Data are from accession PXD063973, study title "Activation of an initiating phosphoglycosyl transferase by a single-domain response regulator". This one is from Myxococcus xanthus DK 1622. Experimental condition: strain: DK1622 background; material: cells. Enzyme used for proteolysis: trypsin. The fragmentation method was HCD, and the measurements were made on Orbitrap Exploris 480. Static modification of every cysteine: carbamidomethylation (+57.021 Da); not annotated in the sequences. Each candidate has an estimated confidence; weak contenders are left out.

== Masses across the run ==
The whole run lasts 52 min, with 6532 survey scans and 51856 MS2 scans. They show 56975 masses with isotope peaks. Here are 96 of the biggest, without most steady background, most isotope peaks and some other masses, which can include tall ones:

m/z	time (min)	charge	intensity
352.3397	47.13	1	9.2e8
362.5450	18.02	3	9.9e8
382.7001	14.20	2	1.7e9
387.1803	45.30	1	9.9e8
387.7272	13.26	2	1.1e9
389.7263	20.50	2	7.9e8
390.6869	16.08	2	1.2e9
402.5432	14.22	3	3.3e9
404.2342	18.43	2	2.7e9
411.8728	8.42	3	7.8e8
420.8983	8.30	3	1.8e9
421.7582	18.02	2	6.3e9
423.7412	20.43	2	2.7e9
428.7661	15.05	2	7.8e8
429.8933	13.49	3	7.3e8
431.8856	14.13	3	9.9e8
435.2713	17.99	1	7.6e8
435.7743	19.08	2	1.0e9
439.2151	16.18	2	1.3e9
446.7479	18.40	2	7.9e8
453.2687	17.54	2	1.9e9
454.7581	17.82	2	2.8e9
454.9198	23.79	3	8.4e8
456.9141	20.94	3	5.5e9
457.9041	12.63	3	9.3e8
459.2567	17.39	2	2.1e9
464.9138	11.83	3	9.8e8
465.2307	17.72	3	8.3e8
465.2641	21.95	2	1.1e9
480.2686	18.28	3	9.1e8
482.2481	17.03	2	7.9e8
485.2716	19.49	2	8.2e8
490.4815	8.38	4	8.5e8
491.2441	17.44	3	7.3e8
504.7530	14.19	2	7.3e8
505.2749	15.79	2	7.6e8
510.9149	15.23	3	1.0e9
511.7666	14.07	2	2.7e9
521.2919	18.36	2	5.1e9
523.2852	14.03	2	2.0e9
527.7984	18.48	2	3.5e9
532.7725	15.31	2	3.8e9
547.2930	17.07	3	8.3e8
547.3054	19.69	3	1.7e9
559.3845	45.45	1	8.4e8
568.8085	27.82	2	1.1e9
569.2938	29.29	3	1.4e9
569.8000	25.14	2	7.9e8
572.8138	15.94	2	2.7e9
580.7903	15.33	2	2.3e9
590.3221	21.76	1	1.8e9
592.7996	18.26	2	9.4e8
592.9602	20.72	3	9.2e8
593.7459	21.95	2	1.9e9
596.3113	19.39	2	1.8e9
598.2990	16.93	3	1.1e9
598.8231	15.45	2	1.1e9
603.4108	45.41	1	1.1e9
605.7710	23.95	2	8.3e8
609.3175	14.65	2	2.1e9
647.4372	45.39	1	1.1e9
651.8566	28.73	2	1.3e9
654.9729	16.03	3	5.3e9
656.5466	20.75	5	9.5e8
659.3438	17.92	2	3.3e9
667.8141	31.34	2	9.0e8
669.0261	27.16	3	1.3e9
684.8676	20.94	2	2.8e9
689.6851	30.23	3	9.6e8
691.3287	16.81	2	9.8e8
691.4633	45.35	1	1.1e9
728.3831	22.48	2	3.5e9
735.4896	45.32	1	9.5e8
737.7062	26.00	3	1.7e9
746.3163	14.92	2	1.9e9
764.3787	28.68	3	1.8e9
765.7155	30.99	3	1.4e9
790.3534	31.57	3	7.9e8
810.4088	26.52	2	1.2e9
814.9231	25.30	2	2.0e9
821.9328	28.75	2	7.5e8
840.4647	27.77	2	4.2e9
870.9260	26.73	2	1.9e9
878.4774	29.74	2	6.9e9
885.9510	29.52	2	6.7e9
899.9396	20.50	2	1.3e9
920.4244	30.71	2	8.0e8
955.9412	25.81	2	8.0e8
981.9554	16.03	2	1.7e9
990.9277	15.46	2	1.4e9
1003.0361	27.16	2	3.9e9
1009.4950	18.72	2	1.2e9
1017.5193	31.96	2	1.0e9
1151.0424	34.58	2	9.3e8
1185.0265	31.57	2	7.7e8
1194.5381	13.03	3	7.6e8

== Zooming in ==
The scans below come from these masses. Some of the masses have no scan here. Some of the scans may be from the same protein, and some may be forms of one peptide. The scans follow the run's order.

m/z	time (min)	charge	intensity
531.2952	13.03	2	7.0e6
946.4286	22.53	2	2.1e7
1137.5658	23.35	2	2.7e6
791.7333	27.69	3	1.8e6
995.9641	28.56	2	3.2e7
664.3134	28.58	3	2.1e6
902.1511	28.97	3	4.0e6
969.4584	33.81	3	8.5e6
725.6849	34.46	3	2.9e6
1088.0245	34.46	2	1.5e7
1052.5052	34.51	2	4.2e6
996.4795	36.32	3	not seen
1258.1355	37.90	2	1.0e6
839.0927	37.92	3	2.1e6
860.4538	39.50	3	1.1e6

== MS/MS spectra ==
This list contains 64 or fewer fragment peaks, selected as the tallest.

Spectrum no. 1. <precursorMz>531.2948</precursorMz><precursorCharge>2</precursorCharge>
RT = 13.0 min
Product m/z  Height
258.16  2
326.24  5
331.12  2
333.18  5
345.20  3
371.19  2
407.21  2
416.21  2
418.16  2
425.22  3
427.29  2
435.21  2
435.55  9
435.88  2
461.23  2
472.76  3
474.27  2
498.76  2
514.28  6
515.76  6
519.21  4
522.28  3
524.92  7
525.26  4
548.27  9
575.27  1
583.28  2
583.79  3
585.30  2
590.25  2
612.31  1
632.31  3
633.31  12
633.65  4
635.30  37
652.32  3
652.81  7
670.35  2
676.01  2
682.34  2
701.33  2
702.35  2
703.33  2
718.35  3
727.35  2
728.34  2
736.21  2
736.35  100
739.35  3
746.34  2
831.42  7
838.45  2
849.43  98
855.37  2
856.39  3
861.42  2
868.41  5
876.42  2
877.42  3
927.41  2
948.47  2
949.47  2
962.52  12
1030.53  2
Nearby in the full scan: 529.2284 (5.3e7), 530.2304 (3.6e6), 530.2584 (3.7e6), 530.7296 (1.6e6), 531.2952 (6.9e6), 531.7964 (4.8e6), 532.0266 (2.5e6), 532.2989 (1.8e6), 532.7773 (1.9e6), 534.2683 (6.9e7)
Peak assignments: 333.18 = y3, 461.23 = y4, 548.27 = y5, 635.30 = y6, 736.35 = y7, 849.43 = y8, 425.22 = y8²⁺, 962.52 = y9, 326.24 = b3, 427.29 = b4, 831.42 = y8-H2O, 416.21 = y8-H2O²⁺, 472.76 = y9-H2O²⁺, 331.12 = internal SQD, 418.16 = internal SSQD
Match: VLITSSQDAK - 0.99
Source protein: Oxidoreductase, zinc-binding dehydrogenase family (MXAN_2282, Q1DA20)

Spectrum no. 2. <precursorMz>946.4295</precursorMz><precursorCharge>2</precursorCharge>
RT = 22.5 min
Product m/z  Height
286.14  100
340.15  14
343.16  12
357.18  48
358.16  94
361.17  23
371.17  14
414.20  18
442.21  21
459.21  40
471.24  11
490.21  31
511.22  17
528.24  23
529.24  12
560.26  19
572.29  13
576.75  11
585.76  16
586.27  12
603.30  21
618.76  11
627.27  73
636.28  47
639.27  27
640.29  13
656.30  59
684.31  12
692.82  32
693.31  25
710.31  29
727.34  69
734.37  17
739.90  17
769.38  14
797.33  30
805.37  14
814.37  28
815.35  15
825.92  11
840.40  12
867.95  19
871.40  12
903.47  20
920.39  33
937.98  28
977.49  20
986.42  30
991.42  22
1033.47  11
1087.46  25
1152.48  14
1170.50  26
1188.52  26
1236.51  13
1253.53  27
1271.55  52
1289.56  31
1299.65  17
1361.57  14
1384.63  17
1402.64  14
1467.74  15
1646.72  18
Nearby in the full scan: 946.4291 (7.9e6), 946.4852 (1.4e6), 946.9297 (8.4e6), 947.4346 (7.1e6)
Peak assignments: 361.17 = y3, 490.21 = y4, 603.30 = y5, 286.14 = b3, 357.18 = b4, 414.20 = b5, 528.24 = b6, 656.30 = b7, 727.34 = b8, 814.37 = b9, 871.40 = b10, 986.42 = b11, 1087.46 = b12, 1188.52 = b13, 1289.56 = b14, 1402.64 = b15, 1646.72 = b17, 343.16 = y3-H2O, 586.27 = y5-NH3, 511.22 = b6-NH3, 639.27 = b7-NH3, 710.31 = b8-NH3, 797.33 = b9-NH3, 1170.50 = b13-H2O, 1271.55 = b14-H2O, 1384.63 = b15-H2O, 340.15 = internal LED-H2O, 358.16 = internal LED, 371.17 = internal AGNQ, 459.21 = internal TLED, 471.24 = internal LEDL
Match: DVAAGNQASGDTTTLEDLN - 0.99
Source protein: Acetyl-coenzyme A synthetase (acsA, Q1D984)

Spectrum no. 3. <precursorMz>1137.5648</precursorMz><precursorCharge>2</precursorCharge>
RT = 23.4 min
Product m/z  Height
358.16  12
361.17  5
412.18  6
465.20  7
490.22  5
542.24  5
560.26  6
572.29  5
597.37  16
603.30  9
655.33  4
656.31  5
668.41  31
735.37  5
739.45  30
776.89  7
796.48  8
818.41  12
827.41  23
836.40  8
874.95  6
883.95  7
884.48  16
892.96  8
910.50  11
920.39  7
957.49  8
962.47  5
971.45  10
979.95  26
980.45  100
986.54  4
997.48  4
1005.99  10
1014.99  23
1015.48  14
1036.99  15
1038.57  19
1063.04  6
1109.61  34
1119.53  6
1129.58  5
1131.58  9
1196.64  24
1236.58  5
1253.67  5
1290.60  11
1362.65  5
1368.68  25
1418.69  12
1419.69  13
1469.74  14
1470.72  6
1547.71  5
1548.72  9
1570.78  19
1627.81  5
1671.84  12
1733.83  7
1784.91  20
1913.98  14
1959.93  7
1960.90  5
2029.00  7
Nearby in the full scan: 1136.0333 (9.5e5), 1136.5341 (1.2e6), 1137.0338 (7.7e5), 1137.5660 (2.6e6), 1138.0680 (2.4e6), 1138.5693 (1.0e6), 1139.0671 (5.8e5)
Compared with scan 2, this peptide measures about 382.27 Da heavier. Recurring here: that scan's y3, y4 and y5. Shifted by that mass: scan 2's b3 to 668.41 (b6 here), b4 to 739.45 (b7 here), b5 to 796.48 (b8 here), b6 to 910.50 (b9 here), b7 to 1038.57 (b10 here).
Peak assignments: 361.17 = y3, 490.22 = y4, 603.30 = y5, 1236.58 = y12, 597.37 = b5, 668.41 = b6, 739.45 = b7, 796.48 = b8, 910.50 = b9, 1038.57 = b10, 1109.61 = b11, 1196.64 = b12, 1253.67 = b13, 1368.68 = b14, 1469.74 = b15, 735.37 = b15²⁺, 1570.78 = b16, 1671.84 = b17, 836.40 = b17²⁺, 1784.91 = b18, 892.96 = b18²⁺, 1913.98 = b19, 957.49 = b19²⁺, 2029.00 = b20, 1014.99 = b20²⁺, 1015.48 = y20-H2O²⁺, 776.89 = b16-H2O²⁺, 827.41 = b17-H2O²⁺, 883.95 = b18-H2O²⁺, 1005.99 = b20-H2O²⁺, 1063.04 = b21-NH3²⁺, 358.16 = internal LED
Match: LLRDVAAGNQASGDTTTLEDLN - 0.99
Source protein: Acetyl-coenzyme A synthetase (acsA, Q1D984)

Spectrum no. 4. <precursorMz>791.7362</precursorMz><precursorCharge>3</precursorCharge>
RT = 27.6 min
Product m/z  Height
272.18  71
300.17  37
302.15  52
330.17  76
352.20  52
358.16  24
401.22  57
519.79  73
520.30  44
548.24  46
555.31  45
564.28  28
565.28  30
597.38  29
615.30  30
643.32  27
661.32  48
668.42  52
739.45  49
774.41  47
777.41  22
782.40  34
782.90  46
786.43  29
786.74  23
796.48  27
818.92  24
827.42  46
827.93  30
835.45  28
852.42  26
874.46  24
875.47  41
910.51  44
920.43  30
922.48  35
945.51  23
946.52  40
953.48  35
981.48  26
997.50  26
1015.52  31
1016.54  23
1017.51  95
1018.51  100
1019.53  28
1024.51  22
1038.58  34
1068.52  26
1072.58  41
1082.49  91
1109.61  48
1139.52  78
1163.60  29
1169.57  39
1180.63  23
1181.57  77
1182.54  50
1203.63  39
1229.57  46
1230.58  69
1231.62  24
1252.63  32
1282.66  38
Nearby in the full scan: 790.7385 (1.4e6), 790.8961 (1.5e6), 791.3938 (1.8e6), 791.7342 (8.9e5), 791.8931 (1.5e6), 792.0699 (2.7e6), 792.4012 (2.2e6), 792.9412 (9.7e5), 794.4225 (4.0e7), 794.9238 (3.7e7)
Compared with scan 3, the neutral mass is about 99.07 Da heavier. Shared peaks include that scan's b5, b6, b7, b8, b9, b10 and b11.
Peak assignments: 597.38 = b5, 668.42 = b6, 739.45 = b7, 796.48 = b8, 910.51 = b9, 1038.58 = b10, 519.79 = b10²⁺, 1109.61 = b11, 555.31 = b11²⁺, 827.42 = b17-H2O²⁺
Match: LLRDVAAGNQASGDTTTLEDLNV - 0.85; or another sequence or form - 0.15
Source protein: Acetyl-coenzyme A synthetase (acsA, Q1D984)

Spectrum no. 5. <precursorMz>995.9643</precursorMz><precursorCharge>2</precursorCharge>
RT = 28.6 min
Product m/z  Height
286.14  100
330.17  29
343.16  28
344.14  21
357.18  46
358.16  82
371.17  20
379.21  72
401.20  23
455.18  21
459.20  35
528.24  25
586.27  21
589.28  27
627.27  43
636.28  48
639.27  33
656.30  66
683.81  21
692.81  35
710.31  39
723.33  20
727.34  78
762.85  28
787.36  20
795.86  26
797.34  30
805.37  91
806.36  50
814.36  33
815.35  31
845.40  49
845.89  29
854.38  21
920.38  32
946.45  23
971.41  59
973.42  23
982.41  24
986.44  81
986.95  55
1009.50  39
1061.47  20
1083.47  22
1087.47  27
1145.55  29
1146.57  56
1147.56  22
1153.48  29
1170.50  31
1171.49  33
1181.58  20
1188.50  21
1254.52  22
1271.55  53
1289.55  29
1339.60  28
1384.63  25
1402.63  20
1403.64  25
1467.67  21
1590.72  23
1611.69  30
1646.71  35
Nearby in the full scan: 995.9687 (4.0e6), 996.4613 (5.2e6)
Against scan 2, the neutral mass is about 99.07 Da heavier. The peaks in common include that scan's b7, b8, b9, b12, b13, b14, b15 and b17. Moved by the same mass: that scan's y4 to 589.28 (y5 here).
Peak assignments: 589.28 = y5, 286.14 = b3, 357.18 = b4, 528.24 = b6, 656.30 = b7, 727.34 = b8, 814.36 = b9, 1087.47 = b12, 1188.50 = b13, 1289.55 = b14, 1402.63 = b15, 1646.71 = b17, 639.27 = b7-NH3, 710.31 = b8-NH3, 797.34 = b9-NH3, 854.38 = b10-NH3, 1170.50 = b13-H2O, 1171.49 = b13-NH3, 1271.55 = b14-H2O, 1384.63 = b15-H2O, 986.95 = precursor-H2O²⁺, 343.16 = internal DLN, 358.16 = internal LED, 371.17 = internal AGNQ, 1403.64 = b15 iso1
Match: DVAAGNQASGDTTTLEDLNV - 0.99
Source protein: Acetyl-coenzyme A synthetase (acsA, Q1D984)

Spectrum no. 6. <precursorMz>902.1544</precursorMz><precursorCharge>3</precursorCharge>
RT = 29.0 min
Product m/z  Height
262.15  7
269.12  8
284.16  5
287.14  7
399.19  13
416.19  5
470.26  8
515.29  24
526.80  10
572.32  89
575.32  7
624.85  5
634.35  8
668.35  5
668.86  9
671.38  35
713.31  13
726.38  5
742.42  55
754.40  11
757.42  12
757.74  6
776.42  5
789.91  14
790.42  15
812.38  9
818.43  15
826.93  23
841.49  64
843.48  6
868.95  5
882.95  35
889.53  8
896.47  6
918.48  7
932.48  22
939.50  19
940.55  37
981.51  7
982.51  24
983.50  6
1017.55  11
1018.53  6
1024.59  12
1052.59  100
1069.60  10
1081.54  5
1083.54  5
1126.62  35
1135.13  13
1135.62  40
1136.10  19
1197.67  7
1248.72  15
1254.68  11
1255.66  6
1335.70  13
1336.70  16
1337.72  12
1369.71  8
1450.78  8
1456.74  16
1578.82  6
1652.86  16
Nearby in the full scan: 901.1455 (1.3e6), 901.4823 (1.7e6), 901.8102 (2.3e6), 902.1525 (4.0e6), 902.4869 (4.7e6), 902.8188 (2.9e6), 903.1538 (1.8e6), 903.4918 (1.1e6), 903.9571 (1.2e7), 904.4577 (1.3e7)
Peak assignments: 262.15 = y2, 515.29 = y5, 572.32 = y6, 671.38 = y7, 742.42 = y8, 841.49 = y9, 940.55 = y10, 1069.60 = y11, 1126.62 = y12, 1254.68 = y14, 1369.71 = y15, 1456.74 = y16, 1652.86 = y18, 826.93 = y18²⁺, 668.35 = b6, 939.50 = b9, 470.26 = b9²⁺, 1052.59 = b10, 526.80 = b10²⁺, 575.32 = b11²⁺, 1248.72 = b12, 1450.78 = b14, 754.40 = b15²⁺, 1578.82 = b16, 789.91 = b16²⁺, 818.43 = b17²⁺, 882.95 = b18²⁺, 932.48 = b19²⁺, 1017.55 = b21²⁺, 1024.59 = a10, 896.47 = precursor-NH3³⁺, 399.19 = internal PVSD, 790.42 = b16²⁺ iso1
Match: YPGPRPASLIPVSDGAGEVVAVGPGVSR - 0.99
Source protein: Oxidoreductase, zinc-binding dehydrogenase family (MXAN_2282, Q1DA20)

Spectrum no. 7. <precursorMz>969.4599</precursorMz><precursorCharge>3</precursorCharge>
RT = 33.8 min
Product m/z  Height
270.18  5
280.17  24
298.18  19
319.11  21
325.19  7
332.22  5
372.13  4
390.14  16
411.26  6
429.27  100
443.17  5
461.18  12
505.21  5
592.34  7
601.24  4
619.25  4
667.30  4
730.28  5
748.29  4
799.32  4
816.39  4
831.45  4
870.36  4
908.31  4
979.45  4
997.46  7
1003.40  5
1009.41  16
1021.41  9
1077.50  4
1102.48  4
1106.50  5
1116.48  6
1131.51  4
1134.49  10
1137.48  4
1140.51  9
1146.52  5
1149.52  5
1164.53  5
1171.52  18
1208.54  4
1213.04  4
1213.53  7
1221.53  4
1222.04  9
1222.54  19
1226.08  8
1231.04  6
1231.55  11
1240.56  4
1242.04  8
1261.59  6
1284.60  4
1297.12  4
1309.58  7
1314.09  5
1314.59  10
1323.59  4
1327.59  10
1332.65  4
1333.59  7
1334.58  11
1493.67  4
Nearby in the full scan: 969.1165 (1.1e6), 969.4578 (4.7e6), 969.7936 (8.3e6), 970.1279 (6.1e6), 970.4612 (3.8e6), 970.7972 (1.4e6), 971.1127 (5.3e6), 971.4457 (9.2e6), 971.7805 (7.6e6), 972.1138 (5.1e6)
Peak assignments: no ion series assigned
Match: unidentified

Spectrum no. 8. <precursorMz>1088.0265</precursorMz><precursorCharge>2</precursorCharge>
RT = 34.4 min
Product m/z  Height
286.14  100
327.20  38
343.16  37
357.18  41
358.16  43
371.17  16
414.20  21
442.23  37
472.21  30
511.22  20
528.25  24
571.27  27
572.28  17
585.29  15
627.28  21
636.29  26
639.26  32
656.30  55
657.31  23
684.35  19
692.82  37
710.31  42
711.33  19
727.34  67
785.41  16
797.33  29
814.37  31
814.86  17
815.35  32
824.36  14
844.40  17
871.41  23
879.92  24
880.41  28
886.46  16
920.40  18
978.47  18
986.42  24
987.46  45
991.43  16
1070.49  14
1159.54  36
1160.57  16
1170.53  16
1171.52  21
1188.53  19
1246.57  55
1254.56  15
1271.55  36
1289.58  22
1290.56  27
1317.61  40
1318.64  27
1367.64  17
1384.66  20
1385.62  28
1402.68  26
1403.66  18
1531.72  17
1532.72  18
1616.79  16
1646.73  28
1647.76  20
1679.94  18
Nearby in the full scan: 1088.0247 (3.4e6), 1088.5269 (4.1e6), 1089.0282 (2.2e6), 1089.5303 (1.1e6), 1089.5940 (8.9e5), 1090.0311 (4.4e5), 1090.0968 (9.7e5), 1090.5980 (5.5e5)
Relative to scan 5, this peptide measures about 184.12 Da heavier. The peaks in common include scan 5's b3, b4, b6, b7, b8, b9, b13 and b17.
Peak assignments: 286.14 = b3, 357.18 = b4, 414.20 = b5, 528.25 = b6, 656.30 = b7, 727.34 = b8, 814.37 = b9, 871.41 = b10, 986.42 = b11, 1188.53 = b13, 1289.58 = b14, 1402.68 = b15, 1531.72 = b16, 1646.73 = b17, 511.22 = b6-NH3, 639.26 = b7-NH3, 710.31 = b8-NH3, 797.33 = b9-NH3, 1170.53 = b13-H2O, 1271.55 = b14-H2O, 1384.66 = b15-H2O, 1385.62 = b15-NH3, 327.20 = internal LNV, 343.16 = internal DLN, 358.16 = internal LED, 371.17 = internal AGNQ, 472.21 = internal EDLN, 1171.52 = b13-H2O iso1, 1532.72 = b16 iso1
Match: DVAAGNQASGDTTTLEDLNVLA - 0.99
Source protein: Acetyl-coenzyme A synthetase (acsA, Q1D984)

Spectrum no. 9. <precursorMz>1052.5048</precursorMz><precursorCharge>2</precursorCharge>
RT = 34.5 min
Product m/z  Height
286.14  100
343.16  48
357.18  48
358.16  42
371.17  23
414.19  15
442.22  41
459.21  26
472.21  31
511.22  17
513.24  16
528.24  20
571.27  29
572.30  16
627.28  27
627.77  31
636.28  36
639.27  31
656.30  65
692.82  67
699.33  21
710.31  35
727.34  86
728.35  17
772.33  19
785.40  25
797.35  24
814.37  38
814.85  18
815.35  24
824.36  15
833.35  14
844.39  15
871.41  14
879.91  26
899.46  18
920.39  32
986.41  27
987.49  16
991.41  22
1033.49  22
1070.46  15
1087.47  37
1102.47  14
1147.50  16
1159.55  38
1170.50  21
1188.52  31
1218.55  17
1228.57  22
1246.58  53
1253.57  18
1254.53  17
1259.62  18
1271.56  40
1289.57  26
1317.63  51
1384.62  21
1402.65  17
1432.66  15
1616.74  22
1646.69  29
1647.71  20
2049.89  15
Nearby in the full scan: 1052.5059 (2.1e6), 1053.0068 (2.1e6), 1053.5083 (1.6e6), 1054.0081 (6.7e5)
Against scan 8, the neutral mass is about 71.04 Da lighter. The peaks in common include scan 8's b6, b7, b8, b9, b11, b13, b14 and b15.
Peak assignments: 286.14 = b3, 357.18 = b4, 414.19 = b5, 528.24 = b6, 656.30 = b7, 727.34 = b8, 814.37 = b9, 986.41 = b11, 1087.47 = b12, 1188.52 = b13, 1289.57 = b14, 1402.65 = b15, 1646.69 = b17, 899.46 = y8-NH3, 511.22 = b6-NH3, 639.27 = b7-NH3, 710.31 = b8-NH3, 797.35 = b9-NH3, 1070.46 = b12-NH3, 1170.50 = b13-H2O, 1271.56 = b14-H2O, 1384.62 = b15-H2O, 343.16 = internal DLN, 358.16 = internal LED, 371.17 = internal AGNQ, 459.21 = internal TLED, 472.21 = internal EDLN
Match: DVAAGNQASGDTTTLEDLNVL - 0.99
Source protein: Acetyl-coenzyme A synthetase (acsA, Q1D984)

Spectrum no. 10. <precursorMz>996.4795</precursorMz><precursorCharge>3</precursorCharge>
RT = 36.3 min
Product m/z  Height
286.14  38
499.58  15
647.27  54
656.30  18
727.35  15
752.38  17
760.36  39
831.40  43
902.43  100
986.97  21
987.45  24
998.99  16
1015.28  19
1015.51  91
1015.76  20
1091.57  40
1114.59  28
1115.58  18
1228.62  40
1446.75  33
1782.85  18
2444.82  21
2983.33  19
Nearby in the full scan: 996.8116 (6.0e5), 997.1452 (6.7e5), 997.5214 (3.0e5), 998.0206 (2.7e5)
Peak assignments: 647.27 = y5, 760.36 = y6, 831.40 = y7, 902.43 = y8, 1015.51 = y9, 1114.59 = y10, 1228.62 = y11, 286.14 = b3, 656.30 = b7
Match: DVAAGNQASGDTTTLEDLNVLAALRQNDD - 0.90
Source protein: Acetyl-coenzyme A synthetase (acsA, Q1D984)

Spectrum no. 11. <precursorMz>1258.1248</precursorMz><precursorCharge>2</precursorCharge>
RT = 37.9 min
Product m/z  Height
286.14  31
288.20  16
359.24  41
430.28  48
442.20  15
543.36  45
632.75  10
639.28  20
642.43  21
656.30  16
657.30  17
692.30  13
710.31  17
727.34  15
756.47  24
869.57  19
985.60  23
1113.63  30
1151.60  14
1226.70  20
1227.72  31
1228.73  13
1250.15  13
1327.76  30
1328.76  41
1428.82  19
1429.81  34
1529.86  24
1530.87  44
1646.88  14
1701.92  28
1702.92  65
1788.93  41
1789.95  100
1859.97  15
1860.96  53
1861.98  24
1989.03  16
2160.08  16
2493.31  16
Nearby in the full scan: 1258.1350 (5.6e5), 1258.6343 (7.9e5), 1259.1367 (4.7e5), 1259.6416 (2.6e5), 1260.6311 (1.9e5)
Against scan 8, this peptide measures about 340.20 Da heavier. The peaks in common include scan 8's b3, b7 and b8.
Peak assignments: 288.20 = y2, 359.24 = y3, 430.28 = y4, 543.36 = y5, 642.43 = y6, 756.47 = y7, 1113.63 = y10, 1226.70 = y11, 1327.76 = y12, 1428.82 = y13, 1529.86 = y14, 1701.92 = y16, 1788.93 = y17, 1859.97 = y18, 286.14 = b3, 656.30 = b7, 727.34 = b8, 639.28 = b7-NH3, 710.31 = b8-NH3, 1328.76 = y12 iso1, 1530.87 = y14 iso1
Match: DVAAGNQASGDTTTLEDLNVLAALR - 0.90
Source protein: Acetyl-coenzyme A synthetase (acsA, Q1D984)

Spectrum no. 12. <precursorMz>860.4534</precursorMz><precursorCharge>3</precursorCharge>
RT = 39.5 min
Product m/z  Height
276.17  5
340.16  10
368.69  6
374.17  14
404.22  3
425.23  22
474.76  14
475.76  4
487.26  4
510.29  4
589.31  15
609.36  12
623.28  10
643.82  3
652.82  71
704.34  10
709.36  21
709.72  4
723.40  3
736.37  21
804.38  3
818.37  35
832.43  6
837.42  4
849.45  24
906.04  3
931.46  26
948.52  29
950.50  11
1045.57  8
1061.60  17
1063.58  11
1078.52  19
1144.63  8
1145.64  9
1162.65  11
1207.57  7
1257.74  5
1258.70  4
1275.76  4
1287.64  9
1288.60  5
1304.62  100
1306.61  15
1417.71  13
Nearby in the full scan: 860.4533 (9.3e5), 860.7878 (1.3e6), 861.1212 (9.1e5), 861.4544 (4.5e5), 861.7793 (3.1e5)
Peak assignments: 276.17 = y2, 404.22 = y3, 589.31 = y5, 704.34 = y6, 818.37 = y7, 931.46 = y8, 1078.52 = y9, 1207.57 = y10, 1304.62 = y11, 652.82 = y11²⁺, 1417.71 = y12, 709.36 = y12²⁺, 837.42 = b8, 950.50 = b9, 1063.58 = b10, 1162.65 = b11, 1275.76 = b12, 643.82 = y11-H2O²⁺, 1045.57 = b10-H2O, 1144.63 = b11-H2O, 1145.64 = b11-NH3, 1257.74 = b12-H2O, 1258.70 = b12-NH3, 340.16 = internal PQN, 374.17 = internal PEF, 487.26 = internal LPEF, 510.29 = internal PGELL, 609.36 = internal PGELLV, 623.28 = internal PQNPGE
Match: TIPQNPGELLVLPEFINDNAQTR - 0.99
Source protein: Lipoprotein (MXAN_1689, Q1DBN2)

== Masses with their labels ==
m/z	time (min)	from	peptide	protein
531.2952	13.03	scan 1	VLITSSQDAK	Oxidoreductase, zinc-binding dehydrogenase family (Q1DA20)
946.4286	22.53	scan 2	DVAAGNQASGDTTTLEDLN	acsA
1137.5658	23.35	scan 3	LLRDVAAGNQASGDTTTLEDLN	acsA
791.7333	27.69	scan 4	LLRDVAAGNQASGDTTTLEDLNV	acsA
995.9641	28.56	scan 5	DVAAGNQASGDTTTLEDLNV	acsA
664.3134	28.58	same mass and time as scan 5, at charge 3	DVAAGNQASGDTTTLEDLNV	acsA
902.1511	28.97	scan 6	YPGPRPASLIPVSDGAGEVVAVGPGVSR	Oxidoreductase, zinc-binding dehydrogenase family (Q1DA20)
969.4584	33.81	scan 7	unknown	-
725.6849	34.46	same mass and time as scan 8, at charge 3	DVAAGNQASGDTTTLEDLNVLA	acsA
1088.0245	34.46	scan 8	DVAAGNQASGDTTTLEDLNVLA	acsA
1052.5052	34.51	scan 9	DVAAGNQASGDTTTLEDLNVL	acsA
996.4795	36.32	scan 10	DVAAGNQASGDTTTLEDLNVLAALRQNDD	acsA
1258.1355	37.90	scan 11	DVAAGNQASGDTTTLEDLNVLAALR	acsA
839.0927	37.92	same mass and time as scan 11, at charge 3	DVAAGNQASGDTTTLEDLNVLAALR	acsA
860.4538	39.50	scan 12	TIPQNPGELLVLPEFINDNAQTR	Lipoprotein (Q1DBN2)

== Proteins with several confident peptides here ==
- Scans 1 and 6: 2 peptides of Oxidoreductase, zinc-binding dehydrogenase family (MXAN_2282, Q1DA20). These scans cover residues 51-78 and 187-196 of its 336 residues.
- Scans 2, 3, 4, 5, 8, 9, 10 and 11: 8 peptides of Acetyl-coenzyme A synthetase (acsA, Q1D984). These scans cover residues 627-658 of its 658 residues.